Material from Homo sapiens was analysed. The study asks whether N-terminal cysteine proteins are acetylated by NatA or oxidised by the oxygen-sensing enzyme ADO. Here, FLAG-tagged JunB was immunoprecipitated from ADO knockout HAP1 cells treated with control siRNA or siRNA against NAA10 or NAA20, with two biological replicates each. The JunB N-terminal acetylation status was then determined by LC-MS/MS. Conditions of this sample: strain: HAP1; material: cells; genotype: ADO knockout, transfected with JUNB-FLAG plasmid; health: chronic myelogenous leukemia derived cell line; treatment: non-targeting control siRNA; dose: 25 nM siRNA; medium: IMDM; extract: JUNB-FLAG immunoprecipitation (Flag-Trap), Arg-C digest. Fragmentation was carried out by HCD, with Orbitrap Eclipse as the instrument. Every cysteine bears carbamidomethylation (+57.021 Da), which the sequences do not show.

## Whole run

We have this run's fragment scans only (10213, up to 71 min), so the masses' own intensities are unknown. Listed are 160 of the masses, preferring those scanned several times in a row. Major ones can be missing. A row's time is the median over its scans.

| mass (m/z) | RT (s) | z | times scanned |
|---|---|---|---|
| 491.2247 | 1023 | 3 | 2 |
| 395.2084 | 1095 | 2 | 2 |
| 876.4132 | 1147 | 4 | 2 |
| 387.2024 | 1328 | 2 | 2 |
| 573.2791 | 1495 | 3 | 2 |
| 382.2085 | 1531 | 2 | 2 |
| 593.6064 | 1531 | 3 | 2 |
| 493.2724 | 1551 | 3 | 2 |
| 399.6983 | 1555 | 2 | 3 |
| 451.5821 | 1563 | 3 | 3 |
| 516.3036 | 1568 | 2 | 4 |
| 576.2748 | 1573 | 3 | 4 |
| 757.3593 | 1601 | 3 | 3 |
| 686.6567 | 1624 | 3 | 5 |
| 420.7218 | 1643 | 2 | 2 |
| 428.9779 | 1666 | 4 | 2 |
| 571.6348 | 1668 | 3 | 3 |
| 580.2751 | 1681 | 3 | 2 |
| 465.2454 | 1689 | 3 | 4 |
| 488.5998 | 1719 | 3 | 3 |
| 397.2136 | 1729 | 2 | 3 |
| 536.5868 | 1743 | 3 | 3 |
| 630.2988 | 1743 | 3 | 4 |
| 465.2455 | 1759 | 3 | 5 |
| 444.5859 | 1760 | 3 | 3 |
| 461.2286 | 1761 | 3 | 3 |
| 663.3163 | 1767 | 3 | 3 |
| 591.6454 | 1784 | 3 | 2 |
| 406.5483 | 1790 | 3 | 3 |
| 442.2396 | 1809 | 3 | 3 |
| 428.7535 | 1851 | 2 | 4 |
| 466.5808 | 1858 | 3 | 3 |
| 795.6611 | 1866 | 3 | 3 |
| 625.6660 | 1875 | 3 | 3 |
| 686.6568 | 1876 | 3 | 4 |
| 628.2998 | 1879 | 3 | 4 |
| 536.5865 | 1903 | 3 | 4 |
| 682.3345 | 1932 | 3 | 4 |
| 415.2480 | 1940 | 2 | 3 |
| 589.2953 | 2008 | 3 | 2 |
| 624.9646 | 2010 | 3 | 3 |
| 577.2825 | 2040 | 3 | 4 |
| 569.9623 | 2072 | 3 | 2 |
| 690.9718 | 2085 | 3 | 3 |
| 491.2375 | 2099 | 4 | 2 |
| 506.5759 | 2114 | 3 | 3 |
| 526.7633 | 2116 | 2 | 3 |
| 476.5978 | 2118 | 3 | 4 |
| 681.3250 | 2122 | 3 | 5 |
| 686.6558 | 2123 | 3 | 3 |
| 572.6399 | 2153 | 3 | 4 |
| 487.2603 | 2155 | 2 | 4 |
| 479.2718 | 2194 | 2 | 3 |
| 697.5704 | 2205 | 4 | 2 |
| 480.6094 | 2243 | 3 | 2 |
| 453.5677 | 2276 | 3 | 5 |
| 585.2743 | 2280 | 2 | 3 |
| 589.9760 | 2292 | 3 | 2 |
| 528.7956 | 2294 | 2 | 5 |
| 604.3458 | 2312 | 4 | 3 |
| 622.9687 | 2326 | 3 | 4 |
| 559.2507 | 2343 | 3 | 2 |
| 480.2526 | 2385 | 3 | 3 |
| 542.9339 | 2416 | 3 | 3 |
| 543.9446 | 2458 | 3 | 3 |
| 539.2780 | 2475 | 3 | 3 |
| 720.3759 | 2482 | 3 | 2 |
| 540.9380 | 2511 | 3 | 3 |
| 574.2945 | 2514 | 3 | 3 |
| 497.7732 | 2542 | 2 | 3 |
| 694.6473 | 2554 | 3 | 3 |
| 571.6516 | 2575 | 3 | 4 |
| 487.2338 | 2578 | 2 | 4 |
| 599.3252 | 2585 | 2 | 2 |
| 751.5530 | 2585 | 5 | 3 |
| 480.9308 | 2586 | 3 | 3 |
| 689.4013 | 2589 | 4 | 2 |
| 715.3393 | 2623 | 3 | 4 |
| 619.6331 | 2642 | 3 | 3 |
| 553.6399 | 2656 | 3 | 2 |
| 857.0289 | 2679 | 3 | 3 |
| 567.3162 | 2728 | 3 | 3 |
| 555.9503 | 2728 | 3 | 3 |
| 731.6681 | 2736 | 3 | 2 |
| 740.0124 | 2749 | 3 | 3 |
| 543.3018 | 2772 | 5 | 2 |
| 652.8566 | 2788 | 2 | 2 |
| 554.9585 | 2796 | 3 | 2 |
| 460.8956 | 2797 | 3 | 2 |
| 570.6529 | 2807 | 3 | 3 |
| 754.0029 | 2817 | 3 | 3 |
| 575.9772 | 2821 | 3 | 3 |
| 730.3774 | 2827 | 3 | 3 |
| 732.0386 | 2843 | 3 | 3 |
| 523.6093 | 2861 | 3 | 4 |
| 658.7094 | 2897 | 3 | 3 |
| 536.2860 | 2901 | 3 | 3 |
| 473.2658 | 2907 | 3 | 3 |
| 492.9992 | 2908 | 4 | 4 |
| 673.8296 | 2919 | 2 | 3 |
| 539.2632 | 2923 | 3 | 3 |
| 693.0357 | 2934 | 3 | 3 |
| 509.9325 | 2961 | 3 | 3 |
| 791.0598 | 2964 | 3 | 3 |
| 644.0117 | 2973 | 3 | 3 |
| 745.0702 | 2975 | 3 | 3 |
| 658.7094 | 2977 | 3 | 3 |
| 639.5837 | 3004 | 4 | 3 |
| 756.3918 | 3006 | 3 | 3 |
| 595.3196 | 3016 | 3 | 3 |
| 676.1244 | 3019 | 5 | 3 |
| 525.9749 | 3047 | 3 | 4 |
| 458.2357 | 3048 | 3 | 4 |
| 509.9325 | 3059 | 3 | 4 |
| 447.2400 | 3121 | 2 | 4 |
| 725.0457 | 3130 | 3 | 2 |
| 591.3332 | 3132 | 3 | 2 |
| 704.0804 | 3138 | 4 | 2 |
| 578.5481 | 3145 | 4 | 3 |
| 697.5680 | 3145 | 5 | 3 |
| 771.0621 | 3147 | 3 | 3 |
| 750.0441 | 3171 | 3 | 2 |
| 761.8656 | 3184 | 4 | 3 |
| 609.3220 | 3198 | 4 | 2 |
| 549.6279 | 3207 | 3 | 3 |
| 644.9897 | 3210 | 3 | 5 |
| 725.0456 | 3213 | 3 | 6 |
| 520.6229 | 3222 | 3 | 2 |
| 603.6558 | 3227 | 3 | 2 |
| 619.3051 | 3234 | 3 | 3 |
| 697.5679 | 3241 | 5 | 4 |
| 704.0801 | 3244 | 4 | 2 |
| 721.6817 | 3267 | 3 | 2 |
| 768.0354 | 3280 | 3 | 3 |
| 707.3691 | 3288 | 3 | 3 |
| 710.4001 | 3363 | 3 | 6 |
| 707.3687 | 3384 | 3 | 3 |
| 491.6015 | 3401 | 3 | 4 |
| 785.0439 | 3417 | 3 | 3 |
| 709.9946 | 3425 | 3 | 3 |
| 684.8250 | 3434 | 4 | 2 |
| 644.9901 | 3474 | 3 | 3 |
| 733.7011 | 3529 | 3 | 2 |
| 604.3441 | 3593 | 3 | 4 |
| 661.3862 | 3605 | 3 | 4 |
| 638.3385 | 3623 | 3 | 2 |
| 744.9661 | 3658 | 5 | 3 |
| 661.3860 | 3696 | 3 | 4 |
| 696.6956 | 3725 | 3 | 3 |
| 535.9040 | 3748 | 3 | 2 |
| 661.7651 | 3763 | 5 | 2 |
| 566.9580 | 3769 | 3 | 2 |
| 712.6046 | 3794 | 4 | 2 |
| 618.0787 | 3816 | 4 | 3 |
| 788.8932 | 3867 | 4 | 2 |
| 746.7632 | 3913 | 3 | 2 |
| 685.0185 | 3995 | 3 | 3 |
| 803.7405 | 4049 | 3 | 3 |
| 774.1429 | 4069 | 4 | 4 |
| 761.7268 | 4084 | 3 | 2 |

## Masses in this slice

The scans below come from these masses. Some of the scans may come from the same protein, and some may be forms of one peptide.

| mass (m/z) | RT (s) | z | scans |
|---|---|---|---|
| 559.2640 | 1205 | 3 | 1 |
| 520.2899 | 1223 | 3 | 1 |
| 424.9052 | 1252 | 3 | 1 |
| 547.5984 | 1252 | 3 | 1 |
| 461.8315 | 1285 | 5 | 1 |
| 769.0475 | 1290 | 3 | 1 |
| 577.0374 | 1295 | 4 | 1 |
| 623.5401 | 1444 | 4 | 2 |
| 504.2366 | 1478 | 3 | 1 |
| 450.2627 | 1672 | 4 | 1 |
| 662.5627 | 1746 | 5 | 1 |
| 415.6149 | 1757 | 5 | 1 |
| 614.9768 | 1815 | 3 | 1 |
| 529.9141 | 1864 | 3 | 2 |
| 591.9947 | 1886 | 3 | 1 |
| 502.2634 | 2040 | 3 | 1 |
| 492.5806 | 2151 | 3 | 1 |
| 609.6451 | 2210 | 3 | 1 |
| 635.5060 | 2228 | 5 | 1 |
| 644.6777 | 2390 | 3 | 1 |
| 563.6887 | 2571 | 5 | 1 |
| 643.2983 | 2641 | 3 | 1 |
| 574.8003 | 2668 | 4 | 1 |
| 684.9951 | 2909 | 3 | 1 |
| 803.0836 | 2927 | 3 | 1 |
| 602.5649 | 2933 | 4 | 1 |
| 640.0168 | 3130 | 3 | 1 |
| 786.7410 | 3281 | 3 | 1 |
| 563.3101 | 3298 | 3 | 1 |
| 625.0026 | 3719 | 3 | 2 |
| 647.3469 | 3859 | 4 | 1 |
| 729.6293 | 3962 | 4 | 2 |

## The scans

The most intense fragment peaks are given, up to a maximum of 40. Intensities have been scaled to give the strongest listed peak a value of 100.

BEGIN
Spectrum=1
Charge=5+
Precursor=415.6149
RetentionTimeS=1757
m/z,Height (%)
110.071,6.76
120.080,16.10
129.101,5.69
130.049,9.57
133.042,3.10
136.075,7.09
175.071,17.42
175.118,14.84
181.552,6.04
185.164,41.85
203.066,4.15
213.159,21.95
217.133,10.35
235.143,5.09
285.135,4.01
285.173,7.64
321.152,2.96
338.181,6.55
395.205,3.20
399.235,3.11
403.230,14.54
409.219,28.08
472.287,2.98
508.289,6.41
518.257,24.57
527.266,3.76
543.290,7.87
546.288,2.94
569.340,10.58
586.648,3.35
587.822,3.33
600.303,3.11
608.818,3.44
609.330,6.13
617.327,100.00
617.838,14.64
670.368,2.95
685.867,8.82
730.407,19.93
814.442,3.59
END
Potential peptides:
1) DSPFGSIHPRDKQTVAYR (confidence 99%)
Annotated peaks: y1 at 175.118, y2 at 338.181, y3 at 409.219, y4 at 508.289, y5 at 609.330, y10^2 at 617.327, y11^2 at 685.867, y14^2 at 814.442, y14^3 at 543.290, b2 at 203.066, y2-NH3 at 321.152, y10-NH3^2 at 608.818, a2 at 175.071, internal GSIH at 395.205, Imm-H at 110.071, Imm-F at 120.080, Imm-Y at 136.075

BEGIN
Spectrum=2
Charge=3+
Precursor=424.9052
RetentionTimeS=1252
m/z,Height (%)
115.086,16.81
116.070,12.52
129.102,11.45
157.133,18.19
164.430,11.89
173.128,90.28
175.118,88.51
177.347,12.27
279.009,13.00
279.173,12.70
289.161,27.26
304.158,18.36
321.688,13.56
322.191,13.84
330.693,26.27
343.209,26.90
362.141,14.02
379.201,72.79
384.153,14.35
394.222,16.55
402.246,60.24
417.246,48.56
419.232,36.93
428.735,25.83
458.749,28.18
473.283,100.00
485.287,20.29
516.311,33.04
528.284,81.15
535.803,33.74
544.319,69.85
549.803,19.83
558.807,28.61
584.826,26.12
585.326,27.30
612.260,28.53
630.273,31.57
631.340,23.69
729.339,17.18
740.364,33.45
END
Potential peptides:
1) SLRERDVLER (confidence 99%)
Annotated peaks: y1 at 175.118, y2 at 304.158, y3 at 417.246, y4 at 516.311, y5 at 631.340, y6^2 at 394.222, y7^2 at 458.749, b5^2 at 321.688, b6^2 at 379.201, b7^2 at 428.735, b8^2 at 485.287, b9^2 at 549.803, y8-NH3^2 at 528.284, y9-NH3^2 at 584.826, b6-NH3 at 740.364, a2 at 173.128, parent-NH3^3 at 419.232, y9-NH3^2 13C at 585.326
Probably mixed in: EKAEGDVAALNR (3+, m/z 424.89): y2 at 289.161, y3 at 402.246, y4 at 473.283, y5 at 544.319, b6 at 630.273, b7 at 729.339

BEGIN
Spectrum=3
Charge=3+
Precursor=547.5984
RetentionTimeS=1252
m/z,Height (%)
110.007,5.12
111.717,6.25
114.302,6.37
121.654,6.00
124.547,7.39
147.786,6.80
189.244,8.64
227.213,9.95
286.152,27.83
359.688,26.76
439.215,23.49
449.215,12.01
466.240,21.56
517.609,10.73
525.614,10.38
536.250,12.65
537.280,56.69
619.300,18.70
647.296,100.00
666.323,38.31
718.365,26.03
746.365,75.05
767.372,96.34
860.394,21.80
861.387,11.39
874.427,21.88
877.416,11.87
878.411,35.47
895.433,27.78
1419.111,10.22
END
Potential peptides:
1) SQRSGMVQTEAQYR (confidence 90%)
Annotated peaks: y3 at 466.240, y4 at 537.280, y5 at 666.323, y6 at 767.372, y7 at 895.433, b6 at 647.296, b7 at 746.365, b8 at 874.427, y3-NH3 at 449.215, y7-H2O at 877.416, y7-NH3 at 878.411, y7-H2O^2 at 439.215, a6 at 619.300, a7 at 718.365

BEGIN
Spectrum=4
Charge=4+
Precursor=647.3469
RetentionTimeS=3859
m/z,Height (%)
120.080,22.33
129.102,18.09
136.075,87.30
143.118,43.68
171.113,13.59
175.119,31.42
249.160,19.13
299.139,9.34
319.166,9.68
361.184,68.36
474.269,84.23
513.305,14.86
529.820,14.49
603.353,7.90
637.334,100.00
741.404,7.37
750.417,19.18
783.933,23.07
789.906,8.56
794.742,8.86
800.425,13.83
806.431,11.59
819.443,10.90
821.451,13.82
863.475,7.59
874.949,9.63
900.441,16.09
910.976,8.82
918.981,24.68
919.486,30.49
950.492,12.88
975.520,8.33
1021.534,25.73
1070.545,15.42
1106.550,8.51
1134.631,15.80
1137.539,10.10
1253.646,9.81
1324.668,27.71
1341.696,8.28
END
Potential peptides:
1) GLQTVHINENFAKLAEALYIADR (confidence 99%)
Annotated peaks: y1 at 175.119, y3 at 361.184, y4 at 474.269, y5 at 637.334, y5^2 at 319.166, y6 at 750.417, y7 at 821.451, y8 at 950.492, y9 at 1021.534, y10 at 1134.631, y16^2 at 919.486, b2 at 171.113, b8 at 863.475, b10 at 1106.550, b11 at 1253.646, b12 at 1324.668, b17^2 at 918.981, b18^2 at 975.520, y16-NH3^2 at 910.976, b16-NH3^2 at 874.949, a2 at 143.118, Imm-F at 120.080, Imm-Y at 136.075

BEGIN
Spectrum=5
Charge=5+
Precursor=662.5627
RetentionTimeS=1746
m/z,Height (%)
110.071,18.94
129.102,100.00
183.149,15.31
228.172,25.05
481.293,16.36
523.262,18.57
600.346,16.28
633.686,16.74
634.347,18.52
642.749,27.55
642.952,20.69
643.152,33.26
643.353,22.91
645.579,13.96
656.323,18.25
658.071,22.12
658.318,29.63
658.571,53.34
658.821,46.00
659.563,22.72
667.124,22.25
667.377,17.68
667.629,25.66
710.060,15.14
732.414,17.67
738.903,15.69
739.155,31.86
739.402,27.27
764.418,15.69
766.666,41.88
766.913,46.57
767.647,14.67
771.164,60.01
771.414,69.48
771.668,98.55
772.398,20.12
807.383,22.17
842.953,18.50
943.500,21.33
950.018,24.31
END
Potential peptides: no reliable match

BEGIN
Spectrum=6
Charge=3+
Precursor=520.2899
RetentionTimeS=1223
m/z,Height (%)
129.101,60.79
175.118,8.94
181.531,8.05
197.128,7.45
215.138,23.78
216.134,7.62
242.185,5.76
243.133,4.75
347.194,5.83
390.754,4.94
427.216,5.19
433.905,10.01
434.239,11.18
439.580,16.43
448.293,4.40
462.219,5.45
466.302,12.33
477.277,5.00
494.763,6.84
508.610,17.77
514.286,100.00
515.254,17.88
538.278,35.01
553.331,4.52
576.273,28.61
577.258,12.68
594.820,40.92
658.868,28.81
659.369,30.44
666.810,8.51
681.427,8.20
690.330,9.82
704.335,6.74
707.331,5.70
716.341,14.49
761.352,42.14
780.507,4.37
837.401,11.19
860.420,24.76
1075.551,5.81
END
Potential peptides:
1) ELKLSKVGQGNTER (confidence 99%)
Annotated peaks: y1 at 175.118, y5 at 576.273, y6 at 704.335, y7 at 761.352, y8 at 860.420, y9^2 at 494.763, y10 at 1075.551, y10^2 at 538.278, y11^2 at 594.820, y12^2 at 658.868, y12^3 at 439.580, y13^3 at 477.277, b2 at 243.133, b4-H2O at 466.302, b5-H2O at 553.331, b6-H2O at 681.427, b7-H2O at 780.507, b7-H2O^2 at 390.754, a2 at 215.138, parent-H2O^3 at 514.286, internal SK at 216.134, internal LK at 242.185, y12^2 13C at 659.369

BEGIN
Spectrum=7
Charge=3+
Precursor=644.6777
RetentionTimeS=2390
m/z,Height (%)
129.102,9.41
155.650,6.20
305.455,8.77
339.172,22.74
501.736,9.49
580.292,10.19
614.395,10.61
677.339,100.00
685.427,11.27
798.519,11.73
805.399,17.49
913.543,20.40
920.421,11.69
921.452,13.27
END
Potential peptides:
1) LKSSVVALDVDQPGANYR (confidence 90%)
Annotated peaks: y5 at 580.292, y6 at 677.339, y6^2 at 339.172, y7 at 805.399, y8 at 920.421, b6 at 614.395, b7 at 685.427, b8 at 798.519, b9 at 913.543, y9-NH3^2 at 501.736

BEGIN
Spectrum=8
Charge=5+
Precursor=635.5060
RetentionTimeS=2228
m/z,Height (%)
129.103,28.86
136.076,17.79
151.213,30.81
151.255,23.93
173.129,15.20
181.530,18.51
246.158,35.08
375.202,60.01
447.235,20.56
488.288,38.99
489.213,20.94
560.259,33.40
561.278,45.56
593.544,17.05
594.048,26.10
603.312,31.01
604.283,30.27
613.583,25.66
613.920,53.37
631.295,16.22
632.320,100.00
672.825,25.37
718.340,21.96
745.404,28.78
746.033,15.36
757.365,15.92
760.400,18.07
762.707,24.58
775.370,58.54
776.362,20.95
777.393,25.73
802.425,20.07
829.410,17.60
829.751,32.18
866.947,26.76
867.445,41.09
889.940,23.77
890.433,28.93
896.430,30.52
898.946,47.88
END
Potential peptides:
1) GGKDMAQSIYRPSKNLDKDMYGDDLEAR (confidence 90%)
Annotated peaks: y2 at 246.158, y3 at 375.202, y4 at 488.288, y5 at 603.312, y6 at 718.340, y7 at 775.370, y19^3 at 762.707, y21^3 at 829.410, b5 at 489.213, b6 at 560.259, b14^2 at 760.400, b20^3 at 746.033, y7-H2O at 757.365, Imm-Y at 136.076, y21^3 13C at 829.751

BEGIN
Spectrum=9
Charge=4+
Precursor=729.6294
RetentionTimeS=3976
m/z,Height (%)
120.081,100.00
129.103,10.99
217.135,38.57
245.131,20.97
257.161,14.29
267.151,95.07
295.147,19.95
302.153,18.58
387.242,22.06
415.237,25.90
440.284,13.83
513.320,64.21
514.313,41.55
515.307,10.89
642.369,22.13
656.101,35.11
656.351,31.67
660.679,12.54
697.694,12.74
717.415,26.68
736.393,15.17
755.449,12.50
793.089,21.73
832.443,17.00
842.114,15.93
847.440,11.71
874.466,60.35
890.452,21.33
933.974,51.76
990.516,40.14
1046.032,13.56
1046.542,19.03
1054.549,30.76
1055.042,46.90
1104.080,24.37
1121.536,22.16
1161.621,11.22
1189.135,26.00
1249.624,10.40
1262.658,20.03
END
Potential peptides:
1) FFPFGLVQLSSDLSKKSSDDGFPQIR (confidence 99%)
Annotated peaks: y4 at 513.320, y4^2 at 257.161, y6 at 717.415, y7 at 832.443, y10 at 1121.536, y11 at 1249.624, y16^2 at 890.452, y17^2 at 933.974, y18^2 at 990.516, y18^3 at 660.679, y19^2 at 1054.549, y20^2 at 1104.080, y20^3 at 736.393, y22^2 at 1189.135, y22^3 at 793.089, y23^2 at 1262.658, y23^3 at 842.114, y24^3 at 874.466, y24^4 at 656.101, b2 at 295.147, y19-NH3^2 at 1046.032, a2 at 267.151, internal FP-CO at 217.135, internal FP at 245.131, internal PFG at 302.153, internal PFGL at 415.237, internal PFGLVQ at 642.369, Imm-F at 120.081, y24^4 13C at 656.351, y19-NH3^2 13C at 1046.542, y19^2 13C at 1055.042

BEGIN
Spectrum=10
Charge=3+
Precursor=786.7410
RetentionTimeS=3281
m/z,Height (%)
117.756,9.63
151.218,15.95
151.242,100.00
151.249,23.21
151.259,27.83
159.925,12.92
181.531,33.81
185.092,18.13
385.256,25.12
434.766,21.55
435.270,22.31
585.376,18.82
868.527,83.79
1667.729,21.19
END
Potential peptides:
1) NKPYISWPSSGGSEPSVTVPLR (confidence 60%)
2) none of these (confidence 40%)
Annotated peaks: y3 at 385.256, y5 at 585.376, y8 at 868.527, y8^2 at 434.766, y8^2 13C at 435.270

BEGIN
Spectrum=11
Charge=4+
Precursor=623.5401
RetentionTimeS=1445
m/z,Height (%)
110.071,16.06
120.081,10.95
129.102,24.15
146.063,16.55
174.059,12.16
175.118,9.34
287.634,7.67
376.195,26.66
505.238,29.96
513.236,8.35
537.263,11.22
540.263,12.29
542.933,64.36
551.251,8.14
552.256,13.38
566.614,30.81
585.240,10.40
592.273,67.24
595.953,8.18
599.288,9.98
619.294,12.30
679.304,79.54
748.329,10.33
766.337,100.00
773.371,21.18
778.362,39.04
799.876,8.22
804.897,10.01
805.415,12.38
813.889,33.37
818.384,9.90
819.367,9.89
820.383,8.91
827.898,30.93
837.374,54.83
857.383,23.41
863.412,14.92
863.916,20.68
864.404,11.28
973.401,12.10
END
Potential peptides:
1) [+42.0106]-MDFQHRPGGKTGSGGVASSSESNR (confidence 90%)
Annotated peaks: y1 at 175.118, y3 at 376.195, y4 at 505.238, y5 at 592.273, y6 at 679.304, y7 at 766.337, y8 at 837.374, y23^3 at 773.371, b1 at 174.059, b6 at 857.383, b15^2 at 778.362, b16^2 at 827.898, b17^2 at 863.412, y5-H2O^2 at 287.634, y7-H2O at 748.329, y8-H2O at 819.367, a1 at 146.063, parent-NH3^4 at 619.294, Imm-H at 110.071, Imm-F at 120.081, b17^2 13C at 863.916

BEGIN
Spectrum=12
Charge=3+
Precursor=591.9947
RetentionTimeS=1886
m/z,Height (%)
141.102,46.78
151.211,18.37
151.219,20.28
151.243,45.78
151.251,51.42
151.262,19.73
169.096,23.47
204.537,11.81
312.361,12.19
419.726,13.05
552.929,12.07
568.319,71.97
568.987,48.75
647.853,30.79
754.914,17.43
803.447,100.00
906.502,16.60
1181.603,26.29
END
Potential peptides:
1) APPTLLSTSSGGKSTITR (confidence 90%)
Annotated peaks: y9 at 906.502, y12 at 1181.603, y13^2 at 647.853, y15^2 at 754.914, y16^2 at 803.447, y17^3 at 568.319, b2 at 169.096, a2 at 141.102

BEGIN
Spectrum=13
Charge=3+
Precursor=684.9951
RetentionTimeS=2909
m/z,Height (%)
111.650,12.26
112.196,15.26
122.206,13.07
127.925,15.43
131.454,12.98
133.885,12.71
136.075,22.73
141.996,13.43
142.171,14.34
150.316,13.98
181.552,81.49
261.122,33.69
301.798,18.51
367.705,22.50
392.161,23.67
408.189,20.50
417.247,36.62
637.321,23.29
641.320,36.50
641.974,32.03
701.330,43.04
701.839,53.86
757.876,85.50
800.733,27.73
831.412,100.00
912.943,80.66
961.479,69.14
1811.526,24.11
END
Potential peptides:
1) MPYFIETPEERQDIER (confidence 90%)
Annotated peaks: y3 at 417.247, y11^2 at 701.330, y12^2 at 757.876, y13^2 at 831.412, y14^2 at 912.943, y15^2 at 961.479, y15^3 at 641.320, b3 at 392.161, internal PY at 261.122, internal PYF at 408.189, Imm-Y at 136.075

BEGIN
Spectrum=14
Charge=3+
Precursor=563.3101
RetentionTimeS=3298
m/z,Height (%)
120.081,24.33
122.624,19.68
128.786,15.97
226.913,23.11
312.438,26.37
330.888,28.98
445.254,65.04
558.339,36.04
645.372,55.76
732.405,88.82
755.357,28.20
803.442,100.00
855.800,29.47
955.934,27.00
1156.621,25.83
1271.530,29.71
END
Potential peptides:
1) QCLEKLLASSINGVR (confidence 90%)
Annotated peaks: y4 at 445.254, y5 at 558.339, y6 at 645.372, y7 at 732.405, y8 at 803.442

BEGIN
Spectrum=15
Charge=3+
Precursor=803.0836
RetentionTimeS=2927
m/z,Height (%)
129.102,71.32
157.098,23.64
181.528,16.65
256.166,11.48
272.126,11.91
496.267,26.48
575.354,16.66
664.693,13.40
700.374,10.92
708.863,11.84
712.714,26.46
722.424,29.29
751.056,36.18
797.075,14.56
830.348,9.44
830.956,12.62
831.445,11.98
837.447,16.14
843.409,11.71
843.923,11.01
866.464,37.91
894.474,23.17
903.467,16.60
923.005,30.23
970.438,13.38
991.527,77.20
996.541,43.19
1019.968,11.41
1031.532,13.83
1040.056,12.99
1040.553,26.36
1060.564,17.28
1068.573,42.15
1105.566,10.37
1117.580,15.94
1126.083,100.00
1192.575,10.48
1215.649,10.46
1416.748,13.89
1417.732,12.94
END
Potential peptides:
1) GVDGSFLARPSKSNPGDFTLSVR (confidence 99%)
Annotated peaks: y5 at 575.354, y6 at 722.424, y7 at 837.447, y8 at 894.474, y9 at 991.527, y9^2 at 496.267, y10 at 1105.566, y15^2 at 830.956, y16^2 at 866.464, y17^2 at 923.005, y18^2 at 996.541, y19^2 at 1040.056, y20^2 at 1068.573, y20^3 at 712.714, y21^2 at 1126.083, y21^3 at 751.056, b2 at 157.098, b3 at 272.126, b9 at 903.467, b12 at 1215.649, b14 at 1416.748, b14^2 at 708.863, b17^2 at 843.409, y19-NH3^2 at 1031.532, y21-NH3^2 at 1117.580, a2 at 129.102, parent-H2O^3 at 797.075, y19^2 13C at 1040.553

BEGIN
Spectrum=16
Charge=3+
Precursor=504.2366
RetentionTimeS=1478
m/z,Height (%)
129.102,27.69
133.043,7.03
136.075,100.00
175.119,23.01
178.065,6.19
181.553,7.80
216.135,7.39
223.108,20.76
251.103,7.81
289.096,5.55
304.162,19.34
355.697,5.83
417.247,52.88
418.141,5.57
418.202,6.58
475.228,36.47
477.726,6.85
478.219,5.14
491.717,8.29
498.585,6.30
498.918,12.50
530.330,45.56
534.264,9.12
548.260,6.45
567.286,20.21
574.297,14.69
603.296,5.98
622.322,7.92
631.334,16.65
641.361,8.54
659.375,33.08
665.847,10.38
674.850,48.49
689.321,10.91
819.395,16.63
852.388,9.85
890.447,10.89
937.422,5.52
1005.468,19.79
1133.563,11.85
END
Potential peptides:
1) CQELKYDVGGGER (confidence 99%)
Annotated peaks: y1 at 175.119, y2 at 304.162, y4 at 418.202, y5 at 475.228, y6 at 574.297, y7 at 689.321, y8 at 852.388, b2 at 289.096, b3 at 418.141, b7 at 937.422, y11-NH3^2 at 603.296, a1 at 133.043, Imm-Y at 136.075
Probably mixed in: YSKKDACELIER (3+, m/z 504.59): b2 at 251.103, y3 at 417.247, y4 at 530.330, b5 at 622.322, y5 at 659.375, y7 at 890.447, y8 at 1005.468, y9 at 1133.563

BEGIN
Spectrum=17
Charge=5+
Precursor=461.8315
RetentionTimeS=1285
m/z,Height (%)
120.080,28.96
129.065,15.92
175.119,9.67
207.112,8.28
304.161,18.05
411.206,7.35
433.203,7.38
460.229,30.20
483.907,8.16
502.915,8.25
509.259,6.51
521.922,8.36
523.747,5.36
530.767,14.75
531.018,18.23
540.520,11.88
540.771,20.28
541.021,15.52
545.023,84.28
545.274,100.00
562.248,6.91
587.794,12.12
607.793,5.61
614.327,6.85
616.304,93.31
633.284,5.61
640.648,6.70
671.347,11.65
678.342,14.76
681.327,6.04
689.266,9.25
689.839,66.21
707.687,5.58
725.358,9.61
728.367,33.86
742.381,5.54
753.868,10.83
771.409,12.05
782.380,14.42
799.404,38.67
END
Potential peptides:
1) GAGSIREAGGAFGKREQAEEER (confidence 99%)
Annotated peaks: y1 at 175.119, y2 at 304.161, y3 at 433.203, y4 at 562.248, y5 at 633.284, y8^2 at 523.747, y9^2 at 587.794, y10^2 at 616.304, y10^3 at 411.206, y11^2 at 689.839, y11^3 at 460.229, y12^2 at 725.358, y12^3 at 483.907, y13^2 at 753.868, y13^3 at 502.915, y14^2 at 782.380, y14^3 at 521.922, y17^3 at 640.648, y18^3 at 678.342, b2 at 129.065, b7 at 671.347, b8 at 742.381, b9 at 799.404, y10-NH3^2 at 607.793, y11-NH3^2 at 681.327, a9 at 771.409, Imm-F at 120.080

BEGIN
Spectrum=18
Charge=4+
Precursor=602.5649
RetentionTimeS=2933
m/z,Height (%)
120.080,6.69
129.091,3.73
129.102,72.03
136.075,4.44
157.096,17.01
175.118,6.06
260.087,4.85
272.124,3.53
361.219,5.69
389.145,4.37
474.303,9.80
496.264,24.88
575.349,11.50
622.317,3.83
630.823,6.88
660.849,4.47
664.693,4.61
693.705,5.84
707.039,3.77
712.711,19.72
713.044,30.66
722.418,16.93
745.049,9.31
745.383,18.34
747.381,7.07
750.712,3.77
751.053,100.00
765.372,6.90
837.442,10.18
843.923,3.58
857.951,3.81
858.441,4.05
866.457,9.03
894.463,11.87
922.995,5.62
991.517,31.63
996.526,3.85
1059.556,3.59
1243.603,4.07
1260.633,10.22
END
The same neutral mass as scan 15, in a different charge state and at about the same time. Shared peaks include scan 15's y8, y9, y9^2, y16^2, y17^2, y18^2, y20^3 and y21^3.
Potential peptides:
1) GVDGSFLARPSKSNPGDFTLSVR (confidence 99%)
Annotated peaks: y1 at 175.118, y3 at 361.219, y4 at 474.303, y5 at 575.349, y6 at 722.418, y7 at 837.442, y8 at 894.463, y9 at 991.517, y9^2 at 496.264, y12^2 at 660.849, y16^2 at 866.457, y17^2 at 922.995, y18^2 at 996.526, y18^3 at 664.693, y19^3 at 693.705, y20^3 at 712.711, y21^3 at 751.053, b2 at 157.096, b3 at 272.124, b22^3 at 745.049, y16-NH3^2 at 857.951, y20-H2O^2 at 1059.556, a2 at 129.102, internal DGS at 260.087, Imm-F at 120.080, y20^3 13C at 713.044, b22^3 13C at 745.383

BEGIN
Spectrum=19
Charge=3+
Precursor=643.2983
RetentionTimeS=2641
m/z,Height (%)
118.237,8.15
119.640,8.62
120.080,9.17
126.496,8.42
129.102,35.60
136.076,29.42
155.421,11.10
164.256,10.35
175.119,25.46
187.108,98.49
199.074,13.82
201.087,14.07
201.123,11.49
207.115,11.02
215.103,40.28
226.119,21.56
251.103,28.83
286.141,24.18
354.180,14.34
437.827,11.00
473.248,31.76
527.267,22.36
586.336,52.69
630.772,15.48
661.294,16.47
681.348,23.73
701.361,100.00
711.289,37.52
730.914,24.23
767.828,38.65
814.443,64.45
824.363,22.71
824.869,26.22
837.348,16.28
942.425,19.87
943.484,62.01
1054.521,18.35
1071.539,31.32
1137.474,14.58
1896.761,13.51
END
Potential peptides:
1) DVAECGPQQELDLNSPR (confidence 99%)
Annotated peaks: y1 at 175.119, y4 at 473.248, y5 at 586.336, y6 at 701.361, y7 at 814.443, y8 at 943.484, y9 at 1071.539, b2 at 215.103, b3 at 286.141, y9-NH3 at 1054.521, y9-H2O^2 at 527.267, a2 at 187.108, internal AE at 201.087, internal PQ at 226.119, internal PQQ at 354.180

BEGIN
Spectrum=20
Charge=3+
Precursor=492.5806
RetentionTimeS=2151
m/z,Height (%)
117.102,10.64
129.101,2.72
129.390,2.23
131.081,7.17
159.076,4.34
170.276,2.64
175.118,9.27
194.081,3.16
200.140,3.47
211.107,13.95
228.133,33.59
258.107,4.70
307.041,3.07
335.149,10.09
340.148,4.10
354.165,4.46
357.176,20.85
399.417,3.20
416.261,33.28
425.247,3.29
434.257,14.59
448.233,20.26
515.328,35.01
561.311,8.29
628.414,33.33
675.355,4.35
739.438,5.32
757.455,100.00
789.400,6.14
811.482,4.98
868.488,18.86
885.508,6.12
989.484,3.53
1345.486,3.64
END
Potential peptides:
1) SAVETQANNLICR (confidence 99%)
Annotated peaks: y1 at 175.118, y2 at 335.149, y3 at 448.233, y4 at 561.311, y5 at 675.355, y6 at 789.400, b2 at 159.076, a2 at 131.081
Probably mixed in: VQEIVGALR (2+, m/z 492.80): b2 at 228.133, b3 at 357.176, y4 at 416.261, y5 at 515.328, y6 at 628.414, y7 at 757.455, y8 at 885.508

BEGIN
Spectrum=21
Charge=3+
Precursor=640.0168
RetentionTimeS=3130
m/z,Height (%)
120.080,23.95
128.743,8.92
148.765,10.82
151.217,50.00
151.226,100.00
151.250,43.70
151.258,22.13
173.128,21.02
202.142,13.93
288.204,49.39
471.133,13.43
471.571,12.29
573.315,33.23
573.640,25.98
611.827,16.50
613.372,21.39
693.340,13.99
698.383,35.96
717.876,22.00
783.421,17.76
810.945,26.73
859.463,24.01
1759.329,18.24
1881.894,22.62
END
Potential peptides:
1) SLPGPAPCLKHFPLDLR (confidence 90%)
Annotated peaks: y2 at 288.204, y5 at 613.372, y11^2 at 698.383, y14^2 at 810.945, y15^2 at 859.463, y15^3 at 573.315, a2 at 173.128, Imm-F at 120.080

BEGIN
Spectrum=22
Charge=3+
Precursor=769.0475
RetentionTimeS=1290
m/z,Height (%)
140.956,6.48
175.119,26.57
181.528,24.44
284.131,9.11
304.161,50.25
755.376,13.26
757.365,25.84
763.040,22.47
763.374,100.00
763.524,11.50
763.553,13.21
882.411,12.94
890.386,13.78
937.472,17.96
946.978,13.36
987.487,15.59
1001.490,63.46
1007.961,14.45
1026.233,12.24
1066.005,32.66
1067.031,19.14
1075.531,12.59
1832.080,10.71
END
Potential peptides:
1) GAGSIREAGGAFGKREQAEEER (confidence 60%)
2) none of these (confidence 40%)
Annotated peaks: y1 at 175.119, y2 at 304.161, y7 at 890.386, y16^2 at 882.411, b20^2 at 1001.490, b21^2 at 1066.005, parent-H2O^3 at 763.040, parent-NH3^3 at 763.374

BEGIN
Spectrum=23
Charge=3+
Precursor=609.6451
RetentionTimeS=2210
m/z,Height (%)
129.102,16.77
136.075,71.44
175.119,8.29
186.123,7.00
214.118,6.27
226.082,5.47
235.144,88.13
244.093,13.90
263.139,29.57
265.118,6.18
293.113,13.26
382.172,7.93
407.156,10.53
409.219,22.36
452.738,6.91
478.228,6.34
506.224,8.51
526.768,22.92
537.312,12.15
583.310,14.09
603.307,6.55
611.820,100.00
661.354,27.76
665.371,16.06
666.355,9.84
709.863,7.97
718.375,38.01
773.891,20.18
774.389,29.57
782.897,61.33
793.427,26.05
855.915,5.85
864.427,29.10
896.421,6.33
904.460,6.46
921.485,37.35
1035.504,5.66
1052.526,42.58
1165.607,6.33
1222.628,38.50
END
Potential peptides:
1) VYENVGLMQQQKSFR (confidence 99%)
Annotated peaks: y1 at 175.119, y3 at 409.219, y4 at 537.312, y5 at 665.371, y6 at 793.427, y7 at 921.485, y8 at 1052.526, y8^2 at 526.768, y9 at 1165.607, y9^2 at 583.310, y10 at 1222.628, y10^2 at 611.820, y11^2 at 661.354, y12^2 at 718.375, y13^2 at 782.897, y14^2 at 864.427, b2 at 263.139, b4 at 506.224, b12^2 at 709.863, y7-NH3 at 904.460, y7-NH3^2 at 452.738, y8-NH3 at 1035.504, y10-NH3^2 at 603.307, y13-H2O^2 at 773.891, y13-NH3^2 at 774.389, y14-NH3^2 at 855.915, a2 at 235.144, a4 at 478.228, internal NV-CO at 186.123, internal NV at 214.118, internal EN-H2O at 226.082, internal EN at 244.093, internal YE-CO at 265.118, internal YE at 293.113, internal YEN at 407.156, Imm-Y at 136.075

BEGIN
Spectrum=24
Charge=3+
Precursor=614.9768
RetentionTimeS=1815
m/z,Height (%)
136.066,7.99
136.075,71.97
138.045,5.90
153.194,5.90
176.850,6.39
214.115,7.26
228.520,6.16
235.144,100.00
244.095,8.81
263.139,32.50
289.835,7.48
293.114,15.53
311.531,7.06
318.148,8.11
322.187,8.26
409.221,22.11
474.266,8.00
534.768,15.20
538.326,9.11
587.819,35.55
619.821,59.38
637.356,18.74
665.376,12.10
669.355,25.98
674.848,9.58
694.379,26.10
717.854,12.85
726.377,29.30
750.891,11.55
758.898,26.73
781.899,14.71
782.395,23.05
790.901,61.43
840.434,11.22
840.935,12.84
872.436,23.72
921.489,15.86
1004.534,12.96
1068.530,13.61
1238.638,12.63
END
Against scan 23, this peptide measures about 16.00 Da heavier. The peaks in common include scan 23's b2, y3, y5 and y7. Moved by the same mass, divided by the ion's charge: scan 23's b12^2 to 717.854, y8 to 1068.530, y8^2 to 534.768, y10 to 1238.638, y10^2 to 619.821.
Potential peptides:
1) VYENVGLM[+15.9949]QQQKSFR (confidence 99%)
Annotated peaks: y2 at 322.187, y3 at 409.221, y5 at 665.376, y7 at 921.489, y8 at 1068.530, y8^2 at 534.768, y10 at 1238.638, y10^2 at 619.821, y11^2 at 669.355, y12^2 at 726.377, y13^2 at 790.901, y14^2 at 872.436, b2 at 263.139, b12^2 at 717.854, y8-CH4SO at 1004.534, y10-CH4SO^2 at 587.819, y11-CH4SO^2 at 637.356, y12-CH4SO^2 at 694.379, y13-CH4SO^2 at 758.898, y13-H2O^2 at 781.899, y14-CH4SO^2 at 840.434, a2 at 235.144, internal EN at 244.095, internal YE at 293.114, internal GLM[+15.9949] at 318.148, Imm-Y at 136.075, y13-H2O^2 13C at 782.395, y14-CH4SO^2 13C at 840.935

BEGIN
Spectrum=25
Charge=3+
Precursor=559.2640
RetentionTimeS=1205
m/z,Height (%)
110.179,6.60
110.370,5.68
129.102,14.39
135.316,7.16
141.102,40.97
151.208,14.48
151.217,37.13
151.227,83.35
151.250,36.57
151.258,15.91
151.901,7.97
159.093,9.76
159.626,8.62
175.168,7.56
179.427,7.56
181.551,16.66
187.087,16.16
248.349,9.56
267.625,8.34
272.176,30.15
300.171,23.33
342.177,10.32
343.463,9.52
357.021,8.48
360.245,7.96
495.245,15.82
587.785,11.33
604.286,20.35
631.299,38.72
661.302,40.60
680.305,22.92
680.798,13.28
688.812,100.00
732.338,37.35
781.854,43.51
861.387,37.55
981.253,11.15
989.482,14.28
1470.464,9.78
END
Potential peptides:
1) LWDSGQKEAGGGGNGSR (confidence 99%)
Annotated peaks: y7 at 604.286, y8 at 661.302, y9 at 732.338, y10 at 861.387, y11 at 989.482, y11^2 at 495.245, y13^2 at 587.785, y14^2 at 631.299, y15^2 at 688.812, y16^2 at 781.854, b2 at 300.171, y15-NH3^2 at 680.305, a2 at 272.176, Imm-W at 159.093

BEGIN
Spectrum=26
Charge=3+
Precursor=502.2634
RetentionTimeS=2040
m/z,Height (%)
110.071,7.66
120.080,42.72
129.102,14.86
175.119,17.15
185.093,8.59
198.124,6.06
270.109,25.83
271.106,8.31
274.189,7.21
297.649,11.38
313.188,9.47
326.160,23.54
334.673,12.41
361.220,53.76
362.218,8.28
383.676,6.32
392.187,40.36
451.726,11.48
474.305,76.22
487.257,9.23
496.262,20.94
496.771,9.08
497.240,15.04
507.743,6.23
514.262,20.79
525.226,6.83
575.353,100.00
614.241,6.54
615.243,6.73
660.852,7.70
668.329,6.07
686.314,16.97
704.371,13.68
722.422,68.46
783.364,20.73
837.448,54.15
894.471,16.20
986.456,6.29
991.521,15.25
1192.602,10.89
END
Against scan 15, the neutral mass is about 902.46 Da lighter. Shared peaks include scan 15's y5, y6, y7, y8, y9 and y9^2. Moved by the same mass, divided by the ion's charge: that scan's b12 to 313.188 (b3 here), b17^2 to 392.187 (b8^2 here).
Potential peptides:
1) PSKSNPGDFTLSVR (confidence 99%)
Annotated peaks: y1 at 175.119, y2 at 274.189, y3 at 361.220, y4 at 474.305, y5 at 575.353, y6 at 722.422, y7 at 837.448, y8 at 894.471, y9 at 991.521, y9^2 at 496.262, y11 at 1192.602, y12^2 at 660.852, y13^2 at 704.371, b2 at 185.093, b3 at 313.188, b5 at 514.262, b7^2 at 334.673, b8 at 783.364, b8^2 at 392.187, y9-H2O^2 at 487.257, b5-NH3 at 497.240, b6-NH3^2 at 297.649, b7-NH3^2 at 326.160, b8-NH3^2 at 383.676, internal PGD at 270.109, Imm-F at 120.080

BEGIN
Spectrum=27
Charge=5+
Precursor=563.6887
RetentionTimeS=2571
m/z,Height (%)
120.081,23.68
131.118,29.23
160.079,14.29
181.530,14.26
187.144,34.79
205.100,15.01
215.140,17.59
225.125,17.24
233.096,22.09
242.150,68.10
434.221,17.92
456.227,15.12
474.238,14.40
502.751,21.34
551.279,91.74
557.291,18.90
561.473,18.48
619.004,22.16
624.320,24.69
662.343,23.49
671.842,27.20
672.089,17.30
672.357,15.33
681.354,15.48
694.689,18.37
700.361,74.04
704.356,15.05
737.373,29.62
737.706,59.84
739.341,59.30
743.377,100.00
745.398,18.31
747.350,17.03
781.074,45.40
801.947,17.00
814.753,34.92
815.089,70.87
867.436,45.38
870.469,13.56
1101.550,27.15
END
Potential peptides:
1) LQMTIENMNHLKFIPHKDYTANR (confidence 99%)
Annotated peaks: y5 at 624.320, y6 at 739.341, y7 at 867.436, y7^2 at 434.221, y8^2 at 502.751, y9 at 1101.550, y9^2 at 551.279, y11^2 at 681.354, y12^2 at 745.398, y13^2 at 801.947, y14^2 at 870.469, y16^3 at 662.343, y17^3 at 700.361, y18^3 at 743.377, y19^3 at 781.074, y20^3 at 814.753, b2 at 242.150, b4 at 474.238, y11-H2O^2 at 672.357, b2-NH3 at 225.125, b4-H2O at 456.227, internal TI-CO at 187.144, internal MT-CO at 205.100, internal TI at 215.140, internal MT at 233.096, Imm-F at 120.081, y20^3 13C at 815.089

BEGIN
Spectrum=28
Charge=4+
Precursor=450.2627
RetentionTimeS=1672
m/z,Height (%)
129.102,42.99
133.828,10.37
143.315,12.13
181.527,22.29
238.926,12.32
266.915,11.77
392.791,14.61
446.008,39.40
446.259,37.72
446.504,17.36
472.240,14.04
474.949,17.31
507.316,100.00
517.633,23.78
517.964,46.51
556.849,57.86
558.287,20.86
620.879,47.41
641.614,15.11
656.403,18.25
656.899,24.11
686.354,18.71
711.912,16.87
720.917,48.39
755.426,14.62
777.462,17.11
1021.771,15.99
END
Potential peptides:
1) KTQEAQVLKQLAERR (confidence 90%)
Annotated peaks: y8^2 at 507.316, y9^2 at 556.849, y10^2 at 620.879, y11^2 at 656.403, y12^2 at 720.917, b5 at 558.287, b6 at 686.354, y6-NH3 at 755.426, y12-H2O^2 at 711.912, parent-NH3^4 at 446.008, parent-NH3^4 13C at 446.259, y11^2 13C at 656.899

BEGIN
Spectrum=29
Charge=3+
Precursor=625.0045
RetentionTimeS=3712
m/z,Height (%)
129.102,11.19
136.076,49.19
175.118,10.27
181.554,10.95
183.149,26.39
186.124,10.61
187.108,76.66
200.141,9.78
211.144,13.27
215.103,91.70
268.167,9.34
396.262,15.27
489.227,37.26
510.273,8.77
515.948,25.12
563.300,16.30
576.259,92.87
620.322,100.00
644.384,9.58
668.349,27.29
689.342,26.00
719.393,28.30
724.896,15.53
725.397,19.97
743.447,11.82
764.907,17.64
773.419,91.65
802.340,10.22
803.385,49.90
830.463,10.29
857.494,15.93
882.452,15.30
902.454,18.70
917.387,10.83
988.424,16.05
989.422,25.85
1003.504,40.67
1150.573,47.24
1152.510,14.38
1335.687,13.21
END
Potential peptides:
1) DVLPLGKFTVNLSGCPR (confidence 99%)
Annotated peaks: y1 at 175.118, y4 at 489.227, y5 at 576.259, y6 at 689.342, y7 at 803.385, y8 at 902.454, y9 at 1003.504, y10 at 1150.573, y12 at 1335.687, y12^2 at 668.349, y13^2 at 724.896, y14^2 at 773.419, y14^3 at 515.948, b2 at 215.103, y14-NH3^2 at 764.907, a2 at 187.108, internal LP-CO at 183.149, internal GK at 186.124, internal LP at 211.144, internal PLG at 268.167, internal PLGK at 396.262, internal PLGKFT at 644.384, y13^2 13C at 725.397
Probably mixed in: WPDFNQEAYVGGTMVR (3+, m/z 623.96): y5 at 563.300, y6 at 620.322, y7 at 719.393, y8 at 882.452, b7 at 917.387, b8 at 988.424

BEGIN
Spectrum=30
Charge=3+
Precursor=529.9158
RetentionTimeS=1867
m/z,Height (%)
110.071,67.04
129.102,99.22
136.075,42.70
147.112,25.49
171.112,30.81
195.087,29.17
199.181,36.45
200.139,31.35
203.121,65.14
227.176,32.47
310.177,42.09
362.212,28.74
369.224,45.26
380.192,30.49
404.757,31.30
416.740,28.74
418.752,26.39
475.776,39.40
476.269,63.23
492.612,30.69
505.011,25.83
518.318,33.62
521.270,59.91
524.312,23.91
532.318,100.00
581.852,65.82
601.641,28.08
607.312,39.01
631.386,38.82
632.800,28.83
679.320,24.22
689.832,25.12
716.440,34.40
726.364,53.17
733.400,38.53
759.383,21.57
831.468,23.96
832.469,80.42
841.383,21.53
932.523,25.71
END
Potential peptides:
1) MVEMQKDPMEPPR (confidence 90%)
Annotated peaks: y3 at 369.224, y6 at 726.364, y7 at 841.383, y11^2 at 679.320, a2 at 203.121

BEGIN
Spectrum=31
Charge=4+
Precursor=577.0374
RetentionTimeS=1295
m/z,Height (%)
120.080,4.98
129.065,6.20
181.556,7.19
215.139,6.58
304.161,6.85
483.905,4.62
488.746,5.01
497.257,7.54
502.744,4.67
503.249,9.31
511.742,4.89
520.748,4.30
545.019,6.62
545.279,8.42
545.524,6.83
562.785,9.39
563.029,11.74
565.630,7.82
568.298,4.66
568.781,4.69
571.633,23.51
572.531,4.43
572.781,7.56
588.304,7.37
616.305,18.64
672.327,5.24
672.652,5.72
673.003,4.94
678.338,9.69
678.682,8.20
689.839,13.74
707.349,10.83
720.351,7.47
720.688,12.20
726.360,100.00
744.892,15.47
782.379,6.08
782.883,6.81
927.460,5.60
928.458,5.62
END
Same neutral mass as scan 17, in a different charge state and at about the same time. Recurring here: scan 17's b2, y2, y10^2, y11^2, y12^3, y14^2 and y18^3.
Potential peptides:
1) GAGSIREAGGAFGKREQAEEER (confidence 90%)
Annotated peaks: y2 at 304.161, y10^2 at 616.305, y11^2 at 689.839, y12^3 at 483.905, y14^2 at 782.379, y18^3 at 678.338, y19^3 at 707.349, y20^3 at 726.360, y20^4 at 545.019, b2 at 129.065, b11 at 927.460, b19-NH3^2 at 928.458, parent-H2O^4 at 572.531, parent-NH3^4 at 572.781, Imm-F at 120.080, y14^2 13C at 782.883

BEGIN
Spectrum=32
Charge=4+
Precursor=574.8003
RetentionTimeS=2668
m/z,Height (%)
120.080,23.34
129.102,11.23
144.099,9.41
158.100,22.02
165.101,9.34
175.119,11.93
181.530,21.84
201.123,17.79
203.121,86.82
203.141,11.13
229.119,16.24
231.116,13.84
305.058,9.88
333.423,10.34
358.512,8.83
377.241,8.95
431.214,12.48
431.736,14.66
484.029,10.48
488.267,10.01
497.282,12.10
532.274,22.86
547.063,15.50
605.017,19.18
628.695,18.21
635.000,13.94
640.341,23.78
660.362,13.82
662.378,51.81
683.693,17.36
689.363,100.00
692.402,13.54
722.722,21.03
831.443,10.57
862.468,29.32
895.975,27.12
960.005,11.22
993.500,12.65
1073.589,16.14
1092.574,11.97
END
Potential peptides:
1) MVFQENSRVIVMTTKEVER (confidence 99%)
Annotated peaks: y1 at 175.119, y4 at 532.274, y5 at 660.362, y7 at 862.468, y7^2 at 431.736, y8 at 993.500, y9 at 1092.574, y15^2 at 895.975, y16^2 at 960.005, y16^3 at 640.341, y17^3 at 689.363, b2 at 231.116, a2 at 203.121, internal EV-CO at 201.123, internal EV at 229.119, Imm-F at 120.080

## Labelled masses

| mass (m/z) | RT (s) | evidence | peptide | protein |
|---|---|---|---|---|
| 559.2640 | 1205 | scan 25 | LWDSGQKEAGGGGNGSR | NACC1 |
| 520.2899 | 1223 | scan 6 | ELKLSKVGQGNTER | PTPN11 |
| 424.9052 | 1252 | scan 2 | SLRERDVLER | AMPD2 |
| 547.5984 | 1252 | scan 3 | SQRSGMVQTEAQYR | PTPN11 |
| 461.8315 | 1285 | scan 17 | GAGSIREAGGAFGKREQAEEER | ATP5IF1 |
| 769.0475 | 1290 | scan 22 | GAGSIREAGGAFGKREQAEEER (uncertain) | ATP5IF1, if the peptide is right |
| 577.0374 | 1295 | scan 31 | GAGSIREAGGAFGKREQAEEER | ATP5IF1 |
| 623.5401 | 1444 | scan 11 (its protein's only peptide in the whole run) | [+42.0106]-MDFQHRPGGKTGSGGVASSSESNR | SF3A2 (rests on one peptide) |
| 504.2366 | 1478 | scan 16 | CQELKYDVGGGER | PTPN11 |
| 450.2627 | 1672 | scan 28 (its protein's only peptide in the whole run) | KTQEAQVLKQLAERR | STMN3 (rests on one peptide) |
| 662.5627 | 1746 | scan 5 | unknown | - |
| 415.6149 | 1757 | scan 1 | DSPFGSIHPRDKQTVAYR | SIAE |
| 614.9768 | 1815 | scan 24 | VYENVGLM[+15.9949]QQQKSFR | PTPN11 |
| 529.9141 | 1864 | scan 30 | MVEMQKDPMEPPR | SNW1 |
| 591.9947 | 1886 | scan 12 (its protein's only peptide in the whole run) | APPTLLSTSSGGKSTITR | SMTN (rests on one peptide) |
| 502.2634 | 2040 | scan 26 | PSKSNPGDFTLSVR | PTPN11 |
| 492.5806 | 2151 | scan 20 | SAVETQANNLICR | ZNF217 |
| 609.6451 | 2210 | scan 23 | VYENVGLMQQQKSFR | PTPN11 |
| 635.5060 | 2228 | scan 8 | GGKDMAQSIYRPSKNLDKDMYGDDLEAR | SNW1 |
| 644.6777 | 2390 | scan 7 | LKSSVVALDVDQPGANYR | ZNF217 |
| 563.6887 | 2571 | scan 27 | LQMTIENMNHLKFIPHKDYTANR | MCMBP |
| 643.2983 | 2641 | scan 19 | DVAECGPQQELDLNSPR | MCMBP |
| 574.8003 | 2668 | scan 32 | MVFQENSRVIVMTTKEVER | PTPN11 |
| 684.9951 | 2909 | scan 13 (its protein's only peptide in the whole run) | MPYFIETPEERQDIER | POLR3G (rests on one peptide) |
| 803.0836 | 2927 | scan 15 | GVDGSFLARPSKSNPGDFTLSVR | PTPN11 |
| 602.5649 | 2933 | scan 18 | GVDGSFLARPSKSNPGDFTLSVR | PTPN11 |
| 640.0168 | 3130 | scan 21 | SLPGPAPCLKHFPLDLR | AMPD2 |
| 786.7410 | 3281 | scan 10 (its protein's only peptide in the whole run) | NKPYISWPSSGGSEPSVTVPLR (uncertain) | CDC42BPB, if the peptide is right (rests on one peptide) |
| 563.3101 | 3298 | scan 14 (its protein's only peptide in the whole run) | QCLEKLLASSINGVR | TRIM32 (rests on one peptide) |
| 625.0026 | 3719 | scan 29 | DVLPLGKFTVNLSGCPR | MCMBP |
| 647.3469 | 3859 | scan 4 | GLQTVHINENFAKLAEALYIADR | SNW1 |
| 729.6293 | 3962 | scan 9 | FFPFGLVQLSSDLSKKSSDDGFPQIR | SIAE |

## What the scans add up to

- Scans 1 and 9: 2 peptides of Sialate O-acetylesterase (SIAE, Q9HAT2). These scans cover residues 315-340 and 370-387 of its 523 residues.
- Scans 2 and 21: 2 peptides of AMP deaminase 2 (AMPD2, Q01433). These scans cover residues 46-62 and 154-163 of its 825 residues.
- Scans 3, 6, 15, 16, 18, 23, 24, 26 and 32: 7 peptides of Tyrosine-protein phosphatase non-receptor type 11 (PTPN11, Q06124). These scans cover residues 24-46, 174-186, 344-362, 400-413, 499-512 and 579-593 of its 593 residues.
- Scans 4, 8 and 30: 3 peptides of SNW domain-containing protein 1 (SNW1, Q13573). These scans cover residues 199-211, 274-296 and 439-466 of its 536 residues.
- Scans 7 and 20: 2 peptides of Zinc finger protein 217 (ZNF217, O75362). These scans cover residues 630-642 and 920-937 of its 1048 residues.
- Scans 19, 27 and 29: 3 peptides of Mini-chromosome maintenance complex-binding protein (MCMBP, Q9BTE3). These scans cover residues 104-120, 382-398 and 420-442 of its 642 residues.